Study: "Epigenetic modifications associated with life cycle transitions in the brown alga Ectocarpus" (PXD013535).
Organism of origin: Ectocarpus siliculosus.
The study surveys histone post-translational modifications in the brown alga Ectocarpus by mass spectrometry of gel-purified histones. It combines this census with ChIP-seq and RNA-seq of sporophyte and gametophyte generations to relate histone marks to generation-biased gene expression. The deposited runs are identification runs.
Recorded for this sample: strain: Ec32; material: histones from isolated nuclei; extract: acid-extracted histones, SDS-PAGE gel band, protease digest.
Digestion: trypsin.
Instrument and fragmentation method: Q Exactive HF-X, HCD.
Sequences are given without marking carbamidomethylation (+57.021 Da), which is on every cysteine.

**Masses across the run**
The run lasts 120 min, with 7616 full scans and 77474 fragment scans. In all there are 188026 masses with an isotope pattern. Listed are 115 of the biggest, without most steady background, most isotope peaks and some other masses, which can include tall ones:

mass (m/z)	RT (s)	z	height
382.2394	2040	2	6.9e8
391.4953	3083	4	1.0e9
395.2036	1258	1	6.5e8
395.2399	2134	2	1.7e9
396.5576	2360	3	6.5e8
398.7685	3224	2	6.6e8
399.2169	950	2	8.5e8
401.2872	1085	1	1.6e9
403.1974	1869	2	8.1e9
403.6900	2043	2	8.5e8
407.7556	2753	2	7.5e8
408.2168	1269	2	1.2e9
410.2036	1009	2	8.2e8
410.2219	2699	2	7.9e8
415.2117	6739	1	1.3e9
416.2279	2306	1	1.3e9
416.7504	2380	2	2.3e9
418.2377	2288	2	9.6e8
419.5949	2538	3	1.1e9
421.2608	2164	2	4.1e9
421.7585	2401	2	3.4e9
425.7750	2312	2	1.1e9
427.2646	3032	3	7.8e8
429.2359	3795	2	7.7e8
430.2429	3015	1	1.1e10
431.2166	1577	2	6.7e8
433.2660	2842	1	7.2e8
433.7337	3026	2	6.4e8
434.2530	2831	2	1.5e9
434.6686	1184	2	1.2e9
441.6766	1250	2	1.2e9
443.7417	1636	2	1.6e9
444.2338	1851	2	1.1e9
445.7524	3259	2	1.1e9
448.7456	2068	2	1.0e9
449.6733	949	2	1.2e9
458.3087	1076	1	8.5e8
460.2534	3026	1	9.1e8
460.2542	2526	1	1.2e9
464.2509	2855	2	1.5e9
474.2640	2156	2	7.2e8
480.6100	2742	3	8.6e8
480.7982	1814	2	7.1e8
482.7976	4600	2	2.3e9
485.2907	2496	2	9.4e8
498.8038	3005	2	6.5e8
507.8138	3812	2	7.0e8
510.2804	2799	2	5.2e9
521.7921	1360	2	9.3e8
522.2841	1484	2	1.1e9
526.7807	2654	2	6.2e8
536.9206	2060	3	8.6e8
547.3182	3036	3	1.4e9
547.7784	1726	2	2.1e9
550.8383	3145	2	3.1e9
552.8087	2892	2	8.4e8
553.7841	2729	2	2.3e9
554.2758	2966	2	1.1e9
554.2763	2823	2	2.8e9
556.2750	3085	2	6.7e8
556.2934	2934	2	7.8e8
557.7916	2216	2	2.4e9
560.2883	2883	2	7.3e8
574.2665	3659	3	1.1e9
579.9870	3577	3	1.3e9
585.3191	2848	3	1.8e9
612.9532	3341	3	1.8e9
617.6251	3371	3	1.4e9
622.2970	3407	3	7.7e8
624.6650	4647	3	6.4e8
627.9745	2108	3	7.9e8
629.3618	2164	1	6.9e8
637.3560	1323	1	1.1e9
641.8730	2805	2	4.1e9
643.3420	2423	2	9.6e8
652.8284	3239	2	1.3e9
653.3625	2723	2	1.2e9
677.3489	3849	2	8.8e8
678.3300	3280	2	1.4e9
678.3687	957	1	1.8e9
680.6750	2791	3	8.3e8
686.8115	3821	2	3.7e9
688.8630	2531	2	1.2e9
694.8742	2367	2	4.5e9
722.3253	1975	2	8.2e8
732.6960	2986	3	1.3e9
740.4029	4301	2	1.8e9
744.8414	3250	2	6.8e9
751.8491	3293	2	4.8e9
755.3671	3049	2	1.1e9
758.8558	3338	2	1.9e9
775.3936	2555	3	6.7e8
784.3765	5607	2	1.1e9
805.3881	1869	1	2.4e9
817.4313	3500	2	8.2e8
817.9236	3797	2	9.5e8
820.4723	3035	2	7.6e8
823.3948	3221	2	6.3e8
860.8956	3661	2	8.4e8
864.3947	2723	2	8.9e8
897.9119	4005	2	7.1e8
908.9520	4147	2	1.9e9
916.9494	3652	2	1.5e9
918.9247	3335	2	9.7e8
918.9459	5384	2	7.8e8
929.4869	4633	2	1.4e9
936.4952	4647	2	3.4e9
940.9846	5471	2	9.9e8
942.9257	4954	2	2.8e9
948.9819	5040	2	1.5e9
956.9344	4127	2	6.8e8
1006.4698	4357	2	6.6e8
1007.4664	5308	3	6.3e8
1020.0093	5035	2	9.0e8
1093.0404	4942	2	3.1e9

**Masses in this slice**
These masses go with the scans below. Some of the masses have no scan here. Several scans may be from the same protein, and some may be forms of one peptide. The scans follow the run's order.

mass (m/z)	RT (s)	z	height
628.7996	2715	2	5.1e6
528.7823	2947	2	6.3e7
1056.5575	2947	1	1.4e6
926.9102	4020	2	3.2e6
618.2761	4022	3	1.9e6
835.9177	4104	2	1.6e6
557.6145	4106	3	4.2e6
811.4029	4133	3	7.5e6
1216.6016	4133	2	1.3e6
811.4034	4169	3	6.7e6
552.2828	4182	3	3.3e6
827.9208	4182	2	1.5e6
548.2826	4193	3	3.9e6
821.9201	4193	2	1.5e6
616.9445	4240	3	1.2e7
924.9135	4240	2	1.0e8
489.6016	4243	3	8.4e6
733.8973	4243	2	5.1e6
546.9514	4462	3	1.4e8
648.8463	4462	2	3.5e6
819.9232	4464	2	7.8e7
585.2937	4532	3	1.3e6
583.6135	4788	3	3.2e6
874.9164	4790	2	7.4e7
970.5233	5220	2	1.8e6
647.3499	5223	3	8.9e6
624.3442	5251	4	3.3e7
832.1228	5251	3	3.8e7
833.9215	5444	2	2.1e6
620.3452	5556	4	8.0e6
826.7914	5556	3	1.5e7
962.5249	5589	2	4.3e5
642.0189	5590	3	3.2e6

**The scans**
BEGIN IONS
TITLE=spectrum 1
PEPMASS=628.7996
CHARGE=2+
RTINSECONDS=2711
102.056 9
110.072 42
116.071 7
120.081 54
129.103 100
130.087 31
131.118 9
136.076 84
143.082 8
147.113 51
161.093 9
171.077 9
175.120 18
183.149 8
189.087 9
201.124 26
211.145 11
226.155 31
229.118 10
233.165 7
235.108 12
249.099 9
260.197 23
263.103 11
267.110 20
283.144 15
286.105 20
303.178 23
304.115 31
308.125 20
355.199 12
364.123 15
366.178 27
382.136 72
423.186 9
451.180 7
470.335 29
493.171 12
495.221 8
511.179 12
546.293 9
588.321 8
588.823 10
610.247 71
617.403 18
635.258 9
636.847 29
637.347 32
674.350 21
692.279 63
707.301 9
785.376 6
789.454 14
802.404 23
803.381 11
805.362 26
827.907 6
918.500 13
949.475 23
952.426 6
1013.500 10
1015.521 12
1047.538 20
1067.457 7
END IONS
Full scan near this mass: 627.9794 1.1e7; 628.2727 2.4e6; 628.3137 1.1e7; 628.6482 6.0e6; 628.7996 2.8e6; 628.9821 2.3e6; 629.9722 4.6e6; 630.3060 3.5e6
Peak labels:
102.06  imm E
120.08  imm F
136.08  imm Y
175.12  y1
308.13  b3
546.29  y4
674.35  y5
785.38  y6-NH3
802.40  y6
949.48  y7
Possible sequences:
1) SGYFQQEIER - high

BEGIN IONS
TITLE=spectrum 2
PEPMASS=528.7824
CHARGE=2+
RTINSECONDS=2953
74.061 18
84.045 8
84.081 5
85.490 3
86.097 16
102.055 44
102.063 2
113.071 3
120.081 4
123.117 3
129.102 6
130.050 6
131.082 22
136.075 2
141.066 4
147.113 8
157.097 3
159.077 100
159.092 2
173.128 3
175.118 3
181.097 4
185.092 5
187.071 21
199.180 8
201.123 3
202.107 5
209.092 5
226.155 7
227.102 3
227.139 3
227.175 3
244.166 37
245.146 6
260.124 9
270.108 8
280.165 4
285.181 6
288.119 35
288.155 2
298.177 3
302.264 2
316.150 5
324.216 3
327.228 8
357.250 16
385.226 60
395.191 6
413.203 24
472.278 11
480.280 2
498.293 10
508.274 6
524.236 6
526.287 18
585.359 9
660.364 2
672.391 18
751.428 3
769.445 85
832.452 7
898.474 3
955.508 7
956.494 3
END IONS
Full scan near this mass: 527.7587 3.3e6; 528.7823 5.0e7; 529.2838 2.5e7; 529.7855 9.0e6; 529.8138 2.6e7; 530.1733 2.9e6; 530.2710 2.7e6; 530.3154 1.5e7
Peak labels:
74.06  a1
84.05  imm E-H2O
84.08  imm K-NH3
86.10  imm L/I
102.06  imm E
129.10  y1-H2O
131.08  a2
141.07  b2-H2O
147.11  y1
157.10  internal-PS-CO
159.08  b2
173.13  internal-SL-CO
185.09  internal-PS
187.07  internal-GE
201.12  internal-SL
209.09  internal-EP-H2O
226.16  y2-H2O
227.10  internal-EP
227.14  y2-NH3
244.17  y2
260.12  a3
270.11  b3-H2O
280.17  internal-PSL-H2O
288.12  b3
298.18  internal-PSL
316.15  internal-SLD
357.25  y3
385.23  y7++
413.20  internal-PSLD
472.28  y4
526.29  internal-PSLDL
585.36  y5
672.39  y6
751.43  y7-H2O
769.45  y7
955.51  y9
Possible sequences:
1) TGEPSLDLPK - very high

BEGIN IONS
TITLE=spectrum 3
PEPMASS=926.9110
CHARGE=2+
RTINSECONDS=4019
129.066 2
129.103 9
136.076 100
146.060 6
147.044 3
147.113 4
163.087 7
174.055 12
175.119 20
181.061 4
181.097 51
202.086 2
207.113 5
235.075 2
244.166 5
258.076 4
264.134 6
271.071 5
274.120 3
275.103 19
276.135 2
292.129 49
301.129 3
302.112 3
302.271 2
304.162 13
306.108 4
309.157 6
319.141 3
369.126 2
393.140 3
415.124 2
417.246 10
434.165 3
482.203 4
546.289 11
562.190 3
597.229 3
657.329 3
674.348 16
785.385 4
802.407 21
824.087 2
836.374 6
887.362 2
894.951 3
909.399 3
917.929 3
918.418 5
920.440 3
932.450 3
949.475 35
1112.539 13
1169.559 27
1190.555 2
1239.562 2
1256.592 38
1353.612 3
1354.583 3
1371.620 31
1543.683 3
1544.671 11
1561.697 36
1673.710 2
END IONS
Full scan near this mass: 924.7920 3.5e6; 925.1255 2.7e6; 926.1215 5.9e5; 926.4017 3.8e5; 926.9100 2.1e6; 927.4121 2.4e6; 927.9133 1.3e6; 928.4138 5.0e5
Relative to scan 1, the neutral mass is about 596.22 Da heavier. Shared peaks include scan 1's y1, y4, y5, y6 and y7.
Peak labels:
136.08  imm Y
175.12  y1
264.13  a2
274.12  b2-H2O
275.10  b2-NH3
276.14  internal-FQ
292.13  b2
304.16  y2
306.11  internal-W(kyn)D
319.14  internal-QW(kyn)
393.14  internal-W(kyn)DS
417.25  y3
434.17  internal-QW(kyn)D
482.20  b3
546.29  y4
597.23  b4
674.35  y5
785.39  y6-NH3
802.41  y6
836.37  y13-H2O++
932.45  y7-NH3
949.48  y7
1112.54  y8
1169.56  y9
1239.56  y10-NH3
1256.59  y10
1353.61  y11-H2O
1354.58  y11-NH3
1371.62  y11
1543.68  y12-H2O
1544.67  y12-NH3
1561.70  y12
Possible sequences:
1) YQW(kyn)DSGYFQQEIER - high

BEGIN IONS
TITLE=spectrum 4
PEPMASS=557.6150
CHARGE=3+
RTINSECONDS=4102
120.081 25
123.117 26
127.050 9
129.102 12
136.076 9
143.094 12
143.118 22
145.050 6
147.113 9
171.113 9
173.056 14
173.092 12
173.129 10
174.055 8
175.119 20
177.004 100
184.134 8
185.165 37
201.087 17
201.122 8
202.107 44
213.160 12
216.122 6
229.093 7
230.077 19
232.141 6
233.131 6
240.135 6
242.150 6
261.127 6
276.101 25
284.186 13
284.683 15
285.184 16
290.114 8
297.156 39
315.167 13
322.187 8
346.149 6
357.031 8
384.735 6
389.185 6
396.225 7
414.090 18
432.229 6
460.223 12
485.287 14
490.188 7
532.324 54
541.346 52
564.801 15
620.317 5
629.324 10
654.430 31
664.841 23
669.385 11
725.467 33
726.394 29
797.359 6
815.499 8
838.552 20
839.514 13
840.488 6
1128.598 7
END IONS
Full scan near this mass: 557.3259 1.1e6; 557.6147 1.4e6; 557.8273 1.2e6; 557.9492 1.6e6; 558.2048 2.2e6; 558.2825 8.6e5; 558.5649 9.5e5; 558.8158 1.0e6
Peak labels:
120.08  imm F
173.06  b2
175.12  y1
230.08  b3
242.15  internal-GIA
322.19  y2
389.19  internal-W(diox)LG
460.22  internal-AW(diox)LG
532.32  y4
564.80  y9++
620.32  y10-H2O++
629.32  y10++
664.84  y11++
669.39  y5
1128.60  y9
Possible sequences:
1) GDGIAEAW(diox)LGHPIFR - high

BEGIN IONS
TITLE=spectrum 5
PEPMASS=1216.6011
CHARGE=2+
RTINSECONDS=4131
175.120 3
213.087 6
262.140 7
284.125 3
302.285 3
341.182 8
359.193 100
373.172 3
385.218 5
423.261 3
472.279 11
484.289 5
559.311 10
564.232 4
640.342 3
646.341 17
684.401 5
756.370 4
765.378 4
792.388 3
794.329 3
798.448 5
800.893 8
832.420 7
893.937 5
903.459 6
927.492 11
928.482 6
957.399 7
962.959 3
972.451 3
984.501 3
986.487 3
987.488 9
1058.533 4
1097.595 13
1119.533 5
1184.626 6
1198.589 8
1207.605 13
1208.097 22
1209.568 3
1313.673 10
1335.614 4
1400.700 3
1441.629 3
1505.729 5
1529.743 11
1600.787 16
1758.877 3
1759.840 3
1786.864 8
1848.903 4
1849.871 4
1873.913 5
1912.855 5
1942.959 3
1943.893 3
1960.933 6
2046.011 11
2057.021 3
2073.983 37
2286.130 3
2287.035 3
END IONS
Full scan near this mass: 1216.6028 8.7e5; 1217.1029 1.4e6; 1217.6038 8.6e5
Peak labels:
213.09  internal-PD
262.14  y2
341.18  y3-H2O
359.19  y3
385.22  b3
472.28  y4
484.29  b4
559.31  y5
646.34  y6
684.40  b6
756.37  b14-H2O++
765.38  b14++
792.39  b15-NH3++
798.45  b7
800.89  b15++
832.42  y7
893.94  b16++
903.46  y8
927.49  b8
972.45  b18-NH3++
984.50  b9
1097.60  b10
1119.53  y10
1184.63  b11
1207.61  precursor-H2O++
1208.10  precursor-NH3++
1313.67  b12
1335.61  y12
1400.70  b13
1505.73  y14
1529.74  b14
1600.79  b15
1758.88  a16
1786.86  b16
1873.91  b17
1943.89  b18-NH3
1960.93  b18
Possible sequences:
1) RVEVSLNEGLSESEAWSSLPDK - very high

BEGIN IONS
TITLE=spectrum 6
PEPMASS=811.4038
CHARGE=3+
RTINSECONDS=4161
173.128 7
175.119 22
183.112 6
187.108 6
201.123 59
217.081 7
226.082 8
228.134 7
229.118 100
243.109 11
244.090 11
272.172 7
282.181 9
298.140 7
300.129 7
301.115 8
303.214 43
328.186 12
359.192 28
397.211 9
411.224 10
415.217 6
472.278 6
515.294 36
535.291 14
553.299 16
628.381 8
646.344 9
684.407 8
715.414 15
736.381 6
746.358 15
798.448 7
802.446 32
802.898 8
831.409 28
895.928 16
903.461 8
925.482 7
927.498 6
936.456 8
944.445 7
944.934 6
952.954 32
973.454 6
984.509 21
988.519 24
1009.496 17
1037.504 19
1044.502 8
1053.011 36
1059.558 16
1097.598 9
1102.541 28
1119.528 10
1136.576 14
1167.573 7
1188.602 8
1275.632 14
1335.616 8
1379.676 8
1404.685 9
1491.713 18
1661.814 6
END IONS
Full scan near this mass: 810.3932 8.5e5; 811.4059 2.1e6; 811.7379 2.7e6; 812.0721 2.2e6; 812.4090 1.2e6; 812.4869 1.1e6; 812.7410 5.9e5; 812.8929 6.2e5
The same neutral mass and time as scan 5, whose b9, b10, y3, y4, y6, y8, y10 and y12 recur. So this is probably the same peptide, although on its own this scan gives no match.
Peak labels: nothing assigned
Possible sequences: not identified

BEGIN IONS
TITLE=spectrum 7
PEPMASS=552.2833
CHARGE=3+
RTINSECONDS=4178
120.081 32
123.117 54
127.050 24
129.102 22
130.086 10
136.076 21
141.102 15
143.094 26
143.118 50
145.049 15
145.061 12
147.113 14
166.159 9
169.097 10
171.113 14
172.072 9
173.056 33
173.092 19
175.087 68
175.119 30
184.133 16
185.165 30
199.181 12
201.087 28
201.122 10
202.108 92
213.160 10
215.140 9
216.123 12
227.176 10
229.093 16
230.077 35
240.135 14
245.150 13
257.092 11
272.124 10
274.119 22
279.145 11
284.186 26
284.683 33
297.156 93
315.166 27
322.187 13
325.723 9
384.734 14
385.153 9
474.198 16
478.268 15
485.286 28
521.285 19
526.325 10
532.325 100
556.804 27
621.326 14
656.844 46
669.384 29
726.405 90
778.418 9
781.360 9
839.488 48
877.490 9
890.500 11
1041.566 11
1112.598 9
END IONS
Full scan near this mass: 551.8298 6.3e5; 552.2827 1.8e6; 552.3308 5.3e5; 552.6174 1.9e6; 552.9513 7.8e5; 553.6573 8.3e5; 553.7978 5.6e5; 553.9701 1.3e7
Against scan 4, this peptide measures about 16.00 Da lighter. Shared peaks include scan 4's b2, b3, y1, y2, y4 and y5. Shifted by that mass, divided by the ion's charge: scan 4's y9 to 1112.60, y9++ to 556.80, y10++ to 621.33, y11++ to 656.84.
Peak labels:
120.08  imm F
145.06  a2
173.06  b2
175.12  y1
230.08  b3
272.12  internal-AEA
322.19  y2
474.20  internal-AEAW(ox)
521.29  y8++
532.33  y4
556.80  y9++
621.33  y10++
656.84  y11++
669.38  y5
726.41  y6
839.49  y7
1041.57  y8
1112.60  y9
Possible sequences:
1) GDGIAEAW(ox)LGHPIFR - high

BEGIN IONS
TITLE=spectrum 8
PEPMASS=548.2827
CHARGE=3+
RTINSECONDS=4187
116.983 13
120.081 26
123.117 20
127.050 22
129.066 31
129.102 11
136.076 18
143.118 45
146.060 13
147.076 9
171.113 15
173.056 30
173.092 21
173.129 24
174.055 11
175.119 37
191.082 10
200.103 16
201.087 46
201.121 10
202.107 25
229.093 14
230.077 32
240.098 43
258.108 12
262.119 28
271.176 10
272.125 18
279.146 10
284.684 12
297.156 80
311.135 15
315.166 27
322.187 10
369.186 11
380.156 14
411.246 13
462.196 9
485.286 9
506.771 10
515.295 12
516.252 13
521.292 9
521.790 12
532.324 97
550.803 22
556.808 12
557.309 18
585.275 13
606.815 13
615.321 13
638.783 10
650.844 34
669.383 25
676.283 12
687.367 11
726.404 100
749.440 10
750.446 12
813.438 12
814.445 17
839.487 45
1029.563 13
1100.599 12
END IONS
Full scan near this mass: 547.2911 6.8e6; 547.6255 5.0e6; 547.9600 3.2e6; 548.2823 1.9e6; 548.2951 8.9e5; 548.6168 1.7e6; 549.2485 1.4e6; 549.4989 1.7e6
Compared with scan 7, the neutral mass is about 12.00 Da lighter. Shared peaks include scan 7's b2, b3, y1, y2, y4, y5, y6 and y7. Shifted by that mass, divided by the ion's charge: that scan's y8 to 1029.56, y9 to 1100.60, y9++ to 550.80, y10++ to 615.32, y11++ to 650.84.
Peak labels:
120.08  imm F
173.06  b2
175.12  y1
230.08  b3
272.13  internal-AEA
322.19  y2
462.20  internal-AEAW(kyn)
506.77  y8-NH3++
532.32  y4
550.80  y9++
606.82  y10-NH3++
615.32  y10++
650.84  y11++
669.38  y5
726.40  y6
839.49  y7
1029.56  y8
1100.60  y9
Possible sequences:
1) GDGIAEAW(kyn)LGHPIFR - high

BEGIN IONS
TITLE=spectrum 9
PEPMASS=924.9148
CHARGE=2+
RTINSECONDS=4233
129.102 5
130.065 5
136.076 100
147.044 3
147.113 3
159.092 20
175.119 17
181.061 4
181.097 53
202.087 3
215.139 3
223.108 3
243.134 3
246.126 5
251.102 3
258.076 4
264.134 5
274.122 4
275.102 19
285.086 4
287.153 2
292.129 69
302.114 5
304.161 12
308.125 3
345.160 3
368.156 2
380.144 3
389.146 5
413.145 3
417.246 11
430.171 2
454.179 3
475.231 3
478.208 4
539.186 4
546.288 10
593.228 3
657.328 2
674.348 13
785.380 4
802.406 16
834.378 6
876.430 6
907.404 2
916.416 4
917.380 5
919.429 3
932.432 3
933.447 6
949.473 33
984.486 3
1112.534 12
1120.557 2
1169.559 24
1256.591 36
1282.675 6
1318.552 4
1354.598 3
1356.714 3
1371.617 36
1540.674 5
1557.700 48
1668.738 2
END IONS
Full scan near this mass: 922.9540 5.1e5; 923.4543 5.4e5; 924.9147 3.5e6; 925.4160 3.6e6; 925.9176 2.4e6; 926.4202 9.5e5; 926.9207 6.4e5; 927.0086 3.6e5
Relative to scan 3, the neutral mass is about 3.99 Da lighter. Recurring here: that scan's y4, y5, y6, y7, y8, y9, y10 and y11. Moved by the same mass: that scan's b3 to 478.21, y12 to 1557.70.
Peak labels:
136.08  imm Y
159.09  imm W
175.12  y1
215.14  internal-EI-CO
243.13  internal-EI
264.13  a2
274.12  b2-H2O
275.10  b2-NH3
292.13  b2
302.11  internal-WD
304.16  y2
308.13  internal-SGY
389.15  internal-WDS
417.25  y3
430.17  internal-QWD
478.21  b3
546.29  y4
674.35  y5
785.38  y6-NH3
802.41  y6
834.38  y13-H2O++
949.47  y7
1112.53  y8
1169.56  y9
1256.59  y10
1354.60  y11-NH3
1371.62  y11
1540.67  y12-NH3
1557.70  y12
1668.74  y13-NH3
Possible sequences:
1) YQWDSGYFQQEIER - very high

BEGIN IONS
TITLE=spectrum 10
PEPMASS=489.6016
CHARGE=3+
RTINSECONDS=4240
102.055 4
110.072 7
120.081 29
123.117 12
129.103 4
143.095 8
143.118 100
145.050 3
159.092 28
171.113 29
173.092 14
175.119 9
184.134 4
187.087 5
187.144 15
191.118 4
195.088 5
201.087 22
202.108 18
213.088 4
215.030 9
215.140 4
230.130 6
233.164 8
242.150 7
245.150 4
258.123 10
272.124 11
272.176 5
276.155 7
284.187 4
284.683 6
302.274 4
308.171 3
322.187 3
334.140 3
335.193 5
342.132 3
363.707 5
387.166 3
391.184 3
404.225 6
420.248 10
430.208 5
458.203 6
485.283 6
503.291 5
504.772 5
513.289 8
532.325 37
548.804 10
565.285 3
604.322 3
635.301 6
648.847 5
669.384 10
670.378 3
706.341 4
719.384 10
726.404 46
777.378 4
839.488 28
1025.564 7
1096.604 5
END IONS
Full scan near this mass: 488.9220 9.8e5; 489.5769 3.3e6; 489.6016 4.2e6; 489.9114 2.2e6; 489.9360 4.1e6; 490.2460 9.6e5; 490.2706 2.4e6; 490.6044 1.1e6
Against scan 8, this peptide measures about 176.04 Da lighter. Recurring here: that scan's y1, y2, y4, y5, y6 and y7.
Peak labels:
102.06  imm E
110.07  imm H
120.08  imm F
143.12  a2
159.09  imm W
171.11  b2
173.09  internal-AE-CO
175.12  y1
195.09  internal-GH
201.09  internal-AE
230.13  internal-AW-CO
242.15  b3
258.12  internal-AW
272.12  internal-AEA
308.17  internal-LGH
322.19  y2
335.19  y5++
363.71  y6++
387.17  internal-EAW
420.25  y7++
458.20  internal-AEAW
504.77  y8-NH3++
513.29  y8++
532.33  y4
548.80  y9++
604.32  y10-H2O++
648.85  y11++
669.38  y5
726.40  y6
839.49  y7
1025.56  y8
1096.60  y9
Possible sequences:
1) GIAEAWLGHPIFR - very high

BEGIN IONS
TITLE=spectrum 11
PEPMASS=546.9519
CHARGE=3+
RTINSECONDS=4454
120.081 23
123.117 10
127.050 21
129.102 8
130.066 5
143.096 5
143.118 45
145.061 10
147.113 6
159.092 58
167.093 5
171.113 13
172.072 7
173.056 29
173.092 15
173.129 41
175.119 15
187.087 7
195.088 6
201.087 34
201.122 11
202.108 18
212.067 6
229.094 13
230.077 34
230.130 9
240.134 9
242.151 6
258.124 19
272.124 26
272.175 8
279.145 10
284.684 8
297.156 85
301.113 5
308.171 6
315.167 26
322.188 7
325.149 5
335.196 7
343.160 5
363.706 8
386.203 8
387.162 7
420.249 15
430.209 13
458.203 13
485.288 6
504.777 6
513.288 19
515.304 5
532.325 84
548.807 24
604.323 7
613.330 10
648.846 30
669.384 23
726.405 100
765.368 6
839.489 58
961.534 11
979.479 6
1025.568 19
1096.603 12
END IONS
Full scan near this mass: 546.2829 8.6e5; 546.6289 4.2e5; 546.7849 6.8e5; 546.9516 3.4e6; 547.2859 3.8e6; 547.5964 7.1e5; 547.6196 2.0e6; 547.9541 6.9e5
Relative to scan 8, the neutral mass is about 3.99 Da lighter. Recurring here: that scan's b2, b3, y1, y2, y4, y5, y6 and y7. Shifted by that mass, divided by the ion's charge: that scan's y8 to 1025.57, y9 to 1096.60, y9++ to 548.81, y10++ to 613.33, y11++ to 648.85.
Peak labels:
120.08  imm F
143.12  internal-GI-CO
145.06  a2
159.09  imm W
167.09  internal-GH-CO
171.11  internal-GI
173.06  b2
173.09  internal-AE-CO
175.12  y1
195.09  internal-GH
201.09  internal-AE
212.07  b3-H2O
230.08  b3
230.13  internal-AW-CO
242.15  internal-GIA
258.12  internal-AW
272.12  internal-AEA
308.17  internal-LGH
315.17  a4
322.19  y2
325.15  b4-H2O
335.20  y5++
343.16  b4
363.71  y6++
420.25  y7++
458.20  internal-AEAW
504.78  y8-NH3++
513.29  y8++
515.30  y4-NH3
532.33  y4
548.81  y9++
604.32  y10-H2O++
613.33  y10++
648.85  y11++
669.38  y5
726.41  y6
839.49  y7
1025.57  y8
1096.60  y9
Possible sequences:
1) GDGIAEAWLGHPIFR - very high

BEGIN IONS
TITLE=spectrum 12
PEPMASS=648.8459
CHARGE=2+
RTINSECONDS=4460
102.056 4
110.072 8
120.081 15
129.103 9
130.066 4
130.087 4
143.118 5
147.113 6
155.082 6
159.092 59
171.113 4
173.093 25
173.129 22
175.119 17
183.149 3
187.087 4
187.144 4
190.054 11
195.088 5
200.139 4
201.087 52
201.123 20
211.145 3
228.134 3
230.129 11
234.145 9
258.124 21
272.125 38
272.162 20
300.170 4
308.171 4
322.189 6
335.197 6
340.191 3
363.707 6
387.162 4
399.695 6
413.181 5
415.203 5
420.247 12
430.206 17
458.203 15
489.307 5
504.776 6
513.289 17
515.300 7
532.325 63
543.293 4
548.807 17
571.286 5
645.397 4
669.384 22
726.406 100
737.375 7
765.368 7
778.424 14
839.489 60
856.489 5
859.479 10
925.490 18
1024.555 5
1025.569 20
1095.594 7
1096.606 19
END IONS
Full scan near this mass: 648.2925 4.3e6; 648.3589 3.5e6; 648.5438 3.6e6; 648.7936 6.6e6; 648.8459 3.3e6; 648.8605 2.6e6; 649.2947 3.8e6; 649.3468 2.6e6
Relative to scan 10, the neutral mass is about 170.11 Da lighter. Shared peaks include scan 10's y6, y6++, y7, y7++, y8, y8++, y9 and y9++.
Peak labels:
102.06  imm E
110.07  imm H
120.08  imm F
143.12  internal-LG-CO
159.09  imm W
171.11  internal-LG
173.09  a2
175.12  y1
183.15  internal-PI-CO
195.09  internal-GH
201.09  b2
211.15  internal-PI
230.13  internal-AW-CO
258.12  internal-AW
272.13  b3
300.17  internal-WL
308.17  internal-LGH
322.19  y2
335.20  y5++
363.71  y6++
420.25  y7++
430.21  a4
458.20  b4
504.78  y8-NH3++
513.29  y8++
515.30  y4-NH3
532.33  y4
543.29  a5
548.81  y9++
571.29  b5
669.38  y5
726.41  y6
737.38  a7
765.37  b7
839.49  y7
1025.57  y8
1096.61  y9
Possible sequences:
1) AEAWLGHPIFR - very high

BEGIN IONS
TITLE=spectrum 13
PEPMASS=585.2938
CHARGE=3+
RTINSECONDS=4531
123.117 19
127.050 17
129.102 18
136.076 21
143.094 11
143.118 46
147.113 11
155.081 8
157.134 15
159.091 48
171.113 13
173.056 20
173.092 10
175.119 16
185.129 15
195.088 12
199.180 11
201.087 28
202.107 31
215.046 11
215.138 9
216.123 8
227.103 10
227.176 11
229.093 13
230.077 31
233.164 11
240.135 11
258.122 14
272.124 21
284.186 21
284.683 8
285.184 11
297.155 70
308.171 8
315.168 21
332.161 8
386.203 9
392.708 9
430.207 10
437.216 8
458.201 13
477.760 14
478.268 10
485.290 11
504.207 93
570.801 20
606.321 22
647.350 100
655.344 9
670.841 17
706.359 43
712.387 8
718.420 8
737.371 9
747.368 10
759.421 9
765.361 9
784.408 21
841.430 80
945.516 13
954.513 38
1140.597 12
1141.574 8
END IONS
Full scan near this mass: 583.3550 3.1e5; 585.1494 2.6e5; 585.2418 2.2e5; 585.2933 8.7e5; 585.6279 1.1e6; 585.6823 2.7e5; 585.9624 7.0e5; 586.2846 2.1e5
Compared with scan 11, this peptide measures about 115.03 Da heavier. The peaks in common include scan 11's b2 and b3. Shifted by that mass, divided by the ion's charge: that scan's y2 to 437.22 (y3 here), y4 to 647.35 (y5 here), y5 to 784.41 (y6 here), y5++ to 392.71 (y6++ here), y6 to 841.43 (y7 here).
Peak labels:
159.09  imm W
173.06  b2
230.08  b3
272.12  internal-AEA
308.17  internal-LGH
392.71  y6++
437.22  y3
458.20  internal-AEAW
477.76  y8++
570.80  y9++
606.32  y10++
647.35  y5
670.84  y11++
706.36  y12++
784.41  y6
841.43  y7
954.51  y8
1140.60  y9
Possible sequences:
1) GDGIAEAWLGHPIFRD - very high

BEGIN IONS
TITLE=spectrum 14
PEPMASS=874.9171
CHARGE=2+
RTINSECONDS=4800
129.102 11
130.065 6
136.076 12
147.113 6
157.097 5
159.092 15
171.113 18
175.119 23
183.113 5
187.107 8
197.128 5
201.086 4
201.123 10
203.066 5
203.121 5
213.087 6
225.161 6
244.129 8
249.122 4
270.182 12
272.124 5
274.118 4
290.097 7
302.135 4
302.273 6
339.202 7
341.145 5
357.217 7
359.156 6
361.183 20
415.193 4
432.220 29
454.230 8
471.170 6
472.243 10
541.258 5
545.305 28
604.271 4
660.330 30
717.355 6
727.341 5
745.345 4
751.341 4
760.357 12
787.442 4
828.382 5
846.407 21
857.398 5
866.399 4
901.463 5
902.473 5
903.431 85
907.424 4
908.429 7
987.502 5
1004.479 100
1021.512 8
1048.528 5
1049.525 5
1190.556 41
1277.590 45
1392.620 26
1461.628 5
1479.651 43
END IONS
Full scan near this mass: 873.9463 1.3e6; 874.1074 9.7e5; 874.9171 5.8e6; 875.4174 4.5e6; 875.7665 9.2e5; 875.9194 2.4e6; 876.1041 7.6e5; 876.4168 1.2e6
Peak labels:
129.10  internal-GV-CO
157.10  internal-GV
159.09  imm W
171.11  b2
175.12  y1
187.11  internal-VS
203.07  internal-SD
244.13  internal-GVS
270.18  b3
274.12  internal-SW
290.10  internal-SDS
302.14  internal-VSD
339.20  b4-H2O
357.22  b4
359.16  internal-GVSD
361.18  y3
415.19  y4-NH3
432.22  y4
454.23  b5-H2O
472.24  b5
541.26  b6-H2O
545.31  y5
660.33  y6
717.36  a7
727.34  b7-H2O
745.35  b7
828.38  b8-H2O
846.41  b8
866.40  precursor-NH3++
1004.48  y9
1190.56  y10
1277.59  y11
1392.62  y12
1461.63  y13-H2O
1479.65  y13
Possible sequences:
1) LGVSDSWTGWDIAGER - very high

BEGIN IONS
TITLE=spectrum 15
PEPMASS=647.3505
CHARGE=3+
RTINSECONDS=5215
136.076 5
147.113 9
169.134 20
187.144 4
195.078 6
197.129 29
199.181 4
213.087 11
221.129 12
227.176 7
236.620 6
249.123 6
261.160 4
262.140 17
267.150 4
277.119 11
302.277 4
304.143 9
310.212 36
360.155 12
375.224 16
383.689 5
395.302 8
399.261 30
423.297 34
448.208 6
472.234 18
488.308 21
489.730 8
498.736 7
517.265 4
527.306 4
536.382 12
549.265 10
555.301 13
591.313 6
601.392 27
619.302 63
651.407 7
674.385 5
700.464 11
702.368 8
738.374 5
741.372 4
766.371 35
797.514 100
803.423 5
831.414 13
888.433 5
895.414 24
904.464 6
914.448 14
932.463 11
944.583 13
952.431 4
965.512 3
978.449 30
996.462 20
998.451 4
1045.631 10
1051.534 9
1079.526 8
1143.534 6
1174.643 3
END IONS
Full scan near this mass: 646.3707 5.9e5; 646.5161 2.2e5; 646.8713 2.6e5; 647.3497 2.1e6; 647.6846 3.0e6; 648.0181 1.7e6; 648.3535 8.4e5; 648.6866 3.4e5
Peak labels:
147.11  y1
169.13  internal-PV-CO
197.13  internal-PV
199.18  internal-IL-CO
221.13  internal-TF-CO
227.18  internal-IL
236.62  b4++
249.12  internal-TF
262.14  y2
277.12  internal-FE
304.14  b2
310.21  internal-PVI
375.22  y3
383.69  b6++
399.26  y7++
423.30  internal-PVIL
448.21  b7++
472.23  b4
488.31  y4
489.73  b8-H2O++
498.74  b8++
536.38  internal-PVILI
555.30  b5-CH4SO
601.39  y5
619.30  b5
651.41  internal-PVILID
700.46  y6
702.37  b6-CH4SO
738.37  a6
766.37  b6
797.51  y7
831.41  b7-CH4SO
895.41  b7
932.46  b8-CH4SO
944.58  y8
978.45  b8-H2O
996.46  b8
1045.63  y9
1079.53  b9-CH4SO
1143.53  b9
Possible sequences:
1) RM(ox)PAFFETFPVILIDK - very high

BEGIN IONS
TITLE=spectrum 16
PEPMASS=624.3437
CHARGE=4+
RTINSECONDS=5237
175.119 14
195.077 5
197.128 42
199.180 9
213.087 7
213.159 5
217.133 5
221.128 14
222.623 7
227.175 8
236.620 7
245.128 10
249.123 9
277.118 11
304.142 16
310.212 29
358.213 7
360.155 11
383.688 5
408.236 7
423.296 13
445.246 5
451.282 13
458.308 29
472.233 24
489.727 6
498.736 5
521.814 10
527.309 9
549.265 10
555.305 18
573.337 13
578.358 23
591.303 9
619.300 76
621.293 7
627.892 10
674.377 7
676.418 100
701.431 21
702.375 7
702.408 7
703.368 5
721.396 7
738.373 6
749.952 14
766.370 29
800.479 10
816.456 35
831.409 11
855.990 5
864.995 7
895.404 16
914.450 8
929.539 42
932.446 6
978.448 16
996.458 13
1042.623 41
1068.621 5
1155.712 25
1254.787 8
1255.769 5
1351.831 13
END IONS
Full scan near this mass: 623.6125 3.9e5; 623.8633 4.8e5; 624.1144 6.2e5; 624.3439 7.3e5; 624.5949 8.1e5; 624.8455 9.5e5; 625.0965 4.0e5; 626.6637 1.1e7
Relative to scan 15, this peptide measures about 554.32 Da heavier. Shared peaks include that scan's b4, b4++, b5, b6, b6++, b7, b8 and b8++. Shifted by that mass: scan 15's y1 to 701.43 (y6 here), y2 to 816.46 (y7 here), y3 to 929.54 (y8 here), y4 to 1042.62 (y9 here), y5 to 1155.71 (y10 here).
Peak labels:
175.12  y1
197.13  internal-PV
199.18  internal-IL-CO
213.16  internal-VI
217.13  internal-FP-CO
221.13  internal-TF-CO
227.18  internal-IL
236.62  b4++
245.13  internal-FP
249.12  internal-TF
277.12  internal-FE
304.14  b2
310.21  internal-PVI
383.69  b6++
408.24  b4-CH4SO
423.30  internal-PVIL
445.25  internal-TFPV
451.28  y12+++
458.31  y4
472.23  b4
489.73  b8-H2O++
498.74  b8++
521.81  y9++
555.31  b5-CH4SO
573.34  y5
578.36  y10++
591.30  a5
619.30  b5
627.89  y11++
676.42  y12++
701.43  y6
702.38  b6-CH4SO
738.37  a6
749.95  y13++
766.37  b6
800.48  y14++
816.46  y7
831.41  b7-CH4SO
855.99  y15-H2O++
865.00  y15++
895.40  b7
929.54  y8
978.45  b8-H2O
996.46  b8
1042.62  y9
1155.71  y10
1254.79  y11
1351.83  y12
Possible sequences:
1) RM(ox)PAFFETFPVILIDKDGIIR - very high

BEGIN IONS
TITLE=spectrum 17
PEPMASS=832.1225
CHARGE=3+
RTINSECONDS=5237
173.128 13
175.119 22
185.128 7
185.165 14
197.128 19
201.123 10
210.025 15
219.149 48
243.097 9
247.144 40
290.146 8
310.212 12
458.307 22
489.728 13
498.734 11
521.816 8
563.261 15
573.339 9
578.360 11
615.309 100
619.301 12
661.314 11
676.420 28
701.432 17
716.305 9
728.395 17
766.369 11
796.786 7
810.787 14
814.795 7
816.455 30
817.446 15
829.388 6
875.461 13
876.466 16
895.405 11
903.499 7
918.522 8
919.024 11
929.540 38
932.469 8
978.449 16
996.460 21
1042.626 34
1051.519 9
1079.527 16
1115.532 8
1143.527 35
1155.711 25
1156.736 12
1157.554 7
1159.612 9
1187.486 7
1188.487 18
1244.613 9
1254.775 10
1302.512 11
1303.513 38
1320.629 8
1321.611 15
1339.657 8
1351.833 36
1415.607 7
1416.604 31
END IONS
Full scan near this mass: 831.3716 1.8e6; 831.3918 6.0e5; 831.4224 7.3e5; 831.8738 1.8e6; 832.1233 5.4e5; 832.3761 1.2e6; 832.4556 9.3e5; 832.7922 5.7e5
The same neutral mass as scan 16, in a different charge state and at about the same time. Shared peaks include that scan's y8, y9, y9++, y10, y10++, y11, y12 and y12++.
Peak labels:
175.12  y1
197.13  internal-PV
310.21  internal-PVI
458.31  y4
489.73  b8-H2O++
498.73  b8++
521.82  y9++
563.26  b9-H2O++
573.34  y5
578.36  y10++
619.30  b5
661.31  b11-H2O++
676.42  y12++
701.43  y6
766.37  b6
810.79  precursor-CH4SO+++
816.46  y7
895.41  b7
929.54  y8
978.45  b8-H2O
996.46  b8
1042.63  y9
1079.53  b9-CH4SO
1115.53  a9
1143.53  b9
1155.71  y10
1254.78  y11
1339.66  b11
1351.83  y12
Possible sequences:
1) RM(ox)PAFFETFPVILIDKDGIIR - very high

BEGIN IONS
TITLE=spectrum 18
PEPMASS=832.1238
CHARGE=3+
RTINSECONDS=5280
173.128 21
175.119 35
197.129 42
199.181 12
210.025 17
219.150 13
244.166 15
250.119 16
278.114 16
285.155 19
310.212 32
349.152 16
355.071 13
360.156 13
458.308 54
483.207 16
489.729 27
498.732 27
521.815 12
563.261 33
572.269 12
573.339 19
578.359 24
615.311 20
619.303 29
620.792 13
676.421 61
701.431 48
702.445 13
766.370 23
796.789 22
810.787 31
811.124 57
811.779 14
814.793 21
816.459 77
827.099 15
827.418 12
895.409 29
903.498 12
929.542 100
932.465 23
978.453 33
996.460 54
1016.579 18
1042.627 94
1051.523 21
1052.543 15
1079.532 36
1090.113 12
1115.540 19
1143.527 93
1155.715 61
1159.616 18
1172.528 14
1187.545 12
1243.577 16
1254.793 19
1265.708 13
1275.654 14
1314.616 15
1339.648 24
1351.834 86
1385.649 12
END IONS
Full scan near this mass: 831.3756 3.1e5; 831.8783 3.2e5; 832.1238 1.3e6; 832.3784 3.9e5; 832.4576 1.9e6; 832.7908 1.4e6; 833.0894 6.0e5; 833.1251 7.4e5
The same neutral mass as scan 16, at another charge. Recurring here: scan 16's y8, y9, y9++, y10, y10++, y11, y12 and y12++.
Peak labels:
175.12  y1
197.13  internal-PV
310.21  internal-PVI
458.31  y4
489.73  b8-H2O++
498.73  b8++
521.82  y9++
563.26  b9-H2O++
572.27  b9++
573.34  y5
578.36  y10++
619.30  b5
620.79  b10++
676.42  y12++
701.43  y6
766.37  b6
810.79  precursor-CH4SO+++
811.12  precursor-CH4SO+++ isotope
816.46  y7
895.41  b7
929.54  y8
932.47  b8-CH4SO
978.45  b8-H2O
996.46  b8
1042.63  y9
1079.53  b9-CH4SO
1115.54  a9
1143.53  b9
1155.72  y10
1254.79  y11
1275.65  b11-CH4SO
1339.65  b11
1351.83  y12
Possible sequences:
1) RM(ox)PAFFETFPVILIDKDGIIR - very high

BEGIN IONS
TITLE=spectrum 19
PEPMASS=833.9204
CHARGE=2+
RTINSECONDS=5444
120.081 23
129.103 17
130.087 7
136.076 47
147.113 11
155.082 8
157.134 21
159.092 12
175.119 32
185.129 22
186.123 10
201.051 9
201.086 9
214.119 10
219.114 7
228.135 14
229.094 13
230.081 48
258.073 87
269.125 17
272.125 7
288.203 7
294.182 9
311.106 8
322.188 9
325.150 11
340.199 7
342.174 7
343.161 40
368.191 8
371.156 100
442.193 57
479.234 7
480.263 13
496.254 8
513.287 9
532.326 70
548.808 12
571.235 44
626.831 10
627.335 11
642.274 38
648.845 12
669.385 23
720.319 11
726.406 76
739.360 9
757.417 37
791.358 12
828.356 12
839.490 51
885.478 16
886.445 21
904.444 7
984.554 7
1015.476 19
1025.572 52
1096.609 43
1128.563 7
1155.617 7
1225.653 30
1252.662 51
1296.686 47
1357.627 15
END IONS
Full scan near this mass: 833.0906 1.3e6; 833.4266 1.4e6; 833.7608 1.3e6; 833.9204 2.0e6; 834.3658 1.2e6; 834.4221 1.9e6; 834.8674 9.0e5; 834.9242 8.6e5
Compared with scan 11, the neutral mass is about 27.99 Da heavier. The peaks in common include scan 11's y5, y6, y7, y8, y8++, y9, y9++ and y11++. Moved by the same mass: scan 11's b2 to 201.05, b3 to 258.07, b4 to 371.16.
Peak labels:
120.08  imm F
157.13  internal-IA-CO
159.09  imm W
175.12  y1
185.13  internal-IA
201.05  b2
201.09  internal-AE
258.07  b3
272.13  internal-AEA
322.19  y2
343.16  a4
371.16  b4
442.19  b5
513.29  y8++
532.33  y4
548.81  y9++
571.24  b6
642.27  b7
648.85  y11++
669.39  y5
726.41  y6
828.36  b8
839.49  y7
1025.57  y8
1096.61  y9
1225.65  y10
1296.69  y11
Possible sequences:
1) (fo)-GDGIAEAWLGHPIFR - high

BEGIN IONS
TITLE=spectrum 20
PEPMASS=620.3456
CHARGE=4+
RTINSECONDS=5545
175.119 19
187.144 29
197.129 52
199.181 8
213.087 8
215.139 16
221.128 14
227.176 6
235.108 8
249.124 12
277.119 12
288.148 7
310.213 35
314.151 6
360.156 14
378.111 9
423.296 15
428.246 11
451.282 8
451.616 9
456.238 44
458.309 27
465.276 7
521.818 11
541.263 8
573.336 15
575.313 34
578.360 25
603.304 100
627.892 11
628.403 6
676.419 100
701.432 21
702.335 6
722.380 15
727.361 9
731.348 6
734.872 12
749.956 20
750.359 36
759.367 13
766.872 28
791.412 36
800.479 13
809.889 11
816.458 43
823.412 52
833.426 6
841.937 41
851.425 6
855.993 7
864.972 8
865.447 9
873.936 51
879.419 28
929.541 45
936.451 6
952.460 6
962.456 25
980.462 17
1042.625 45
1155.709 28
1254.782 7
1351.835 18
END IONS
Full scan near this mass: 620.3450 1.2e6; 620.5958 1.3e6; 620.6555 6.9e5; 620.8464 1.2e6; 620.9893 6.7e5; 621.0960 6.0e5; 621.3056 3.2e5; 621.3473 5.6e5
Compared with scan 17, this peptide measures about 15.99 Da lighter. The peaks in common include scan 17's y8, y9, y9++, y10, y10++, y11, y12 and y12++. Shifted by that mass: that scan's b5 to 603.30, b7 to 879.42, b8 to 980.46.
Peak labels:
175.12  y1
197.13  internal-PV
199.18  internal-IL-CO
221.13  internal-TF-CO
227.18  internal-IL
249.12  internal-TF
277.12  internal-FE
288.15  b2
310.21  internal-PVI
423.30  internal-PVIL
428.25  a4
451.28  y12+++
451.62  y12+++ isotope
456.24  b4
458.31  y4
465.28  y8++
521.82  y9++
573.34  y5
575.31  a5
578.36  y10++
603.30  b5
627.89  y11++
676.42  y12++
701.43  y6
749.96  y13++
800.48  y14++
816.46  y7
851.43  a7
855.99  y15-H2O++
879.42  b7
929.54  y8
962.46  b8-H2O
980.46  b8
1042.63  y9
1155.71  y10
1254.78  y11
1351.84  y12
Possible sequences:
1) RMPAFFETFPVILIDKDGIIR - very high

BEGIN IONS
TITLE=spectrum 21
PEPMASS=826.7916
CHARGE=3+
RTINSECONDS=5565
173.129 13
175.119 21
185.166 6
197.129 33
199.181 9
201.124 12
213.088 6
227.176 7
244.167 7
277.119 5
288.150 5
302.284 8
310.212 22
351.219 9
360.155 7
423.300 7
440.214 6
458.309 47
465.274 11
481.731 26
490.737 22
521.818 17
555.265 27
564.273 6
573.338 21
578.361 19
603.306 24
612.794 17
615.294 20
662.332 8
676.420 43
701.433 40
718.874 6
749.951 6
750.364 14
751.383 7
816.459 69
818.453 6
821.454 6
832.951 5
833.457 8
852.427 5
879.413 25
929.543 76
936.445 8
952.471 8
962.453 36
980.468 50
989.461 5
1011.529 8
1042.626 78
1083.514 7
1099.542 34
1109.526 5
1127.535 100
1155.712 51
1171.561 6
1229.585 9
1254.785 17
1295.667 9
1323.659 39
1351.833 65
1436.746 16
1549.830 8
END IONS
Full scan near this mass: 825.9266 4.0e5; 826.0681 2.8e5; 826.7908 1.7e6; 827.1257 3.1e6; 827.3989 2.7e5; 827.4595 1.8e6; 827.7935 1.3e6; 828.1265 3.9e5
Same neutral mass as scan 20, at another charge and at about the same time. Shared peaks include scan 20's y9, y9++, y10, y10++, y11, y12, y12++ and y13++.
Peak labels:
175.12  y1
197.13  internal-PV
199.18  internal-IL-CO
227.18  internal-IL
277.12  internal-FE
288.15  b2
310.21  internal-PVI
351.22  y6++
423.30  internal-PVIL
440.21  b7++
458.31  y4
465.27  y8++
481.73  b8-H2O++
490.74  b8++
521.82  y9++
555.27  b9-H2O++
564.27  b9++
573.34  y5
578.36  y10++
603.31  b5
612.79  b10++
662.33  b11++
676.42  y12++
701.43  y6
718.87  b12++
749.95  y13++
816.46  y7
879.41  b7
929.54  y8
952.47  a8
962.45  b8-H2O
980.47  b8
1042.63  y9
1099.54  a9
1109.53  b9-H2O
1127.54  b9
1155.71  y10
1254.79  y11
1295.67  a11
1323.66  b11
1351.83  y12
1436.75  b12
1549.83  b13
Possible sequences:
1) RMPAFFETFPVILIDKDGIIR - very high

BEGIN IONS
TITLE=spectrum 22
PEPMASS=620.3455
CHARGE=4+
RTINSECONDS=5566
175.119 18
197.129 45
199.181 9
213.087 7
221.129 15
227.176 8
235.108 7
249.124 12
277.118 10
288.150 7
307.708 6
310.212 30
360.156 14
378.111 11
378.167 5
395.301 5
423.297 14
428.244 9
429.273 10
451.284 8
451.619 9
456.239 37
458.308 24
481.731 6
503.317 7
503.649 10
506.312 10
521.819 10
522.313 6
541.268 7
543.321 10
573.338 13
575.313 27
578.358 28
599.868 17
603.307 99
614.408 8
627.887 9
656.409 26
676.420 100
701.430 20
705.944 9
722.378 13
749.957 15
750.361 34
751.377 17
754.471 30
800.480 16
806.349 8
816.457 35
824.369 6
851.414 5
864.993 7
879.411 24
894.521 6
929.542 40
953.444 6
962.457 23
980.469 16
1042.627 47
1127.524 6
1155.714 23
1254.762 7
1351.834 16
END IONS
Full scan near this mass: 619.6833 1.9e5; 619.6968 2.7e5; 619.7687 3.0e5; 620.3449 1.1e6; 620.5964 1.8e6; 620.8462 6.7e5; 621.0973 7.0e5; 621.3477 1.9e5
Same neutral mass as scan 21, in a different charge state and at about the same time. Recurring here: that scan's y9, y9++, y10, y10++, y11, y12, y12++ and y13++.
Peak labels:
175.12  y1
197.13  internal-PV
199.18  internal-IL-CO
221.13  internal-TF-CO
227.18  internal-IL
249.12  internal-TF
277.12  internal-FE
288.15  b2
310.21  internal-PVI
360.16  internal-FET-H2O
378.17  internal-FET
423.30  internal-PVIL
428.24  a4
451.28  y12+++
451.62  y12+++ isotope
456.24  b4
458.31  y4
481.73  b8-H2O++
521.82  y9++
573.34  y5
575.31  a5
578.36  y10++
603.31  b5
627.89  y11++
676.42  y12++
701.43  y6
722.38  a6
749.96  y13++
750.36  b6
800.48  y14++
816.46  y7
864.99  y15++
879.41  b7
929.54  y8
962.46  b8-H2O
980.47  b8
1042.63  y9
1127.52  b9
1155.71  y10
1254.76  y11
1351.83  y12
Possible sequences:
1) RMPAFFETFPVILIDKDGIIR - very high

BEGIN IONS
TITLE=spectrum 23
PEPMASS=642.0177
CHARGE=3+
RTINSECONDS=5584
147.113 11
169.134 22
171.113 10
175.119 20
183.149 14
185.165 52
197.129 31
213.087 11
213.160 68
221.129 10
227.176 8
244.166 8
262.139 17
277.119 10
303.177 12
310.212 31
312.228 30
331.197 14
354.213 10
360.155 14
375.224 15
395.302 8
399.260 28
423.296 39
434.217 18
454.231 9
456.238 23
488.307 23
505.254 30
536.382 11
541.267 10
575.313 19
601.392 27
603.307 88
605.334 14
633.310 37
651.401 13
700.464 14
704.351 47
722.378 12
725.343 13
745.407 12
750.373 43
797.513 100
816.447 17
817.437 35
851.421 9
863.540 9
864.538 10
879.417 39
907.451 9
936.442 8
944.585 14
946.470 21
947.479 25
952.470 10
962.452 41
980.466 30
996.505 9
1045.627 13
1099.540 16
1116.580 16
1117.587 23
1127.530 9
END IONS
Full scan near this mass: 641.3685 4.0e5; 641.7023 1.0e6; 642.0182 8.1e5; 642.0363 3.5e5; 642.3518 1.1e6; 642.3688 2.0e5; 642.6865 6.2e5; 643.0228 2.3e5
Compared with scan 15, this peptide measures about 16.00 Da lighter. Shared peaks include that scan's y3, y4, y5, y6, y7, y7++, y8 and y9. Shifted by that mass: scan 15's b4 to 456.24, b5 to 603.31, b6 to 750.37, b7 to 879.42, b8 to 980.47.
Peak labels:
147.11  y1
262.14  y2
310.21  internal-PVI
375.22  y3
399.26  y7++
423.30  internal-PVIL
456.24  b4
488.31  y4
536.38  internal-PVILI
575.31  a5
601.39  y5
603.31  b5
700.46  y6
722.38  a6
750.37  b6
797.51  y7
851.42  a7
879.42  b7
944.59  y8
952.47  a8
962.45  b8-H2O
980.47  b8
1045.63  y9
1099.54  a9
1127.53  b9
Possible sequences:
1) RMPAFFETFPVILIDK - very high
Another precursor seems to contribute: LVVIGGGPIGLELAQAMQR [z=3] - y1 175.12, b2 213.16, y2 303.18, b3 312.23, y3 434.22, y4 505.25, y5 633.31, y6 704.35, y7 817.44, b10 863.54, y10 1116.58

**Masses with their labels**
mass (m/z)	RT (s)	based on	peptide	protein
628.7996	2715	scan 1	SGYFQQEIER	psbB
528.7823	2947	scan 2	TGEPSLDLPK	psbB
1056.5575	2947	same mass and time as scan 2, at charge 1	TGEPSLDLPK	psbB
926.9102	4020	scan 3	YQW(kyn)DSGYFQQEIER	psbB
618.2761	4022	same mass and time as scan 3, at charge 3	YQW(kyn)DSGYFQQEIER	psbB
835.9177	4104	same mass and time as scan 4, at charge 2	GDGIAEAW(diox)LGHPIFR	psbB
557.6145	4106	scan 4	GDGIAEAW(diox)LGHPIFR	psbB
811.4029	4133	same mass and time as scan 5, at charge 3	RVEVSLNEGLSESEAWSSLPDK	psbB
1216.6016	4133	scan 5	RVEVSLNEGLSESEAWSSLPDK	psbB
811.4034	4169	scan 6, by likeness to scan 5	RVEVSLNEGLSESEAWSSLPDK	psbB
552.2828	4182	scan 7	GDGIAEAW(ox)LGHPIFR	psbB
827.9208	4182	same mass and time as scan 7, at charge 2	GDGIAEAW(ox)LGHPIFR	psbB
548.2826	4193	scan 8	GDGIAEAW(kyn)LGHPIFR	psbB
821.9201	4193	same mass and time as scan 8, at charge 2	GDGIAEAW(kyn)LGHPIFR	psbB
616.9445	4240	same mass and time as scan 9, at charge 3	YQWDSGYFQQEIER	psbB
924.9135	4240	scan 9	YQWDSGYFQQEIER	psbB
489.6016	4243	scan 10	GIAEAWLGHPIFR	psbB
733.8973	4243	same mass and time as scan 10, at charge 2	GIAEAWLGHPIFR	psbB
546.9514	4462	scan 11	GDGIAEAWLGHPIFR	psbB
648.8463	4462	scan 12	AEAWLGHPIFR	psbB
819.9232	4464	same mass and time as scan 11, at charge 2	GDGIAEAWLGHPIFR	psbB
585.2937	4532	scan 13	GDGIAEAWLGHPIFRD	psbB
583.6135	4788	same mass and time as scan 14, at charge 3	LGVSDSWTGWDIAGER	psbB
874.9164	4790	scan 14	LGVSDSWTGWDIAGER	psbB
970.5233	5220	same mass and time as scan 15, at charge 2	RM(ox)PAFFETFPVILIDK	psbB
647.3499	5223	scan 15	RM(ox)PAFFETFPVILIDK	psbB
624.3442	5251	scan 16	RM(ox)PAFFETFPVILIDKDGIIR	psbB
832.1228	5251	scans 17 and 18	RM(ox)PAFFETFPVILIDKDGIIR	psbB
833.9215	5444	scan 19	(fo)-GDGIAEAWLGHPIFR	psbB
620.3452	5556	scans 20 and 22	RMPAFFETFPVILIDKDGIIR	psbB
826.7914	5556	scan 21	RMPAFFETFPVILIDKDGIIR	psbB
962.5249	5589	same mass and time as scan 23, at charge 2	RMPAFFETFPVILIDK	psbB
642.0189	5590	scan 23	RMPAFFETFPVILIDK	psbB

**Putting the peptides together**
- Scans 1, 2, 3, 4, 5, 7, 8, 9, 10, 11, 12, 13, 14, 15, 16, 17, 18, 19, 20, 21, 22 and 23: 11 peptides of Photosystem II CP47 reaction center protein (psbB, D1J718). These scans cover residues 69-84, 129-138, 274-309, 334-349 and 359-379 of its 510 residues.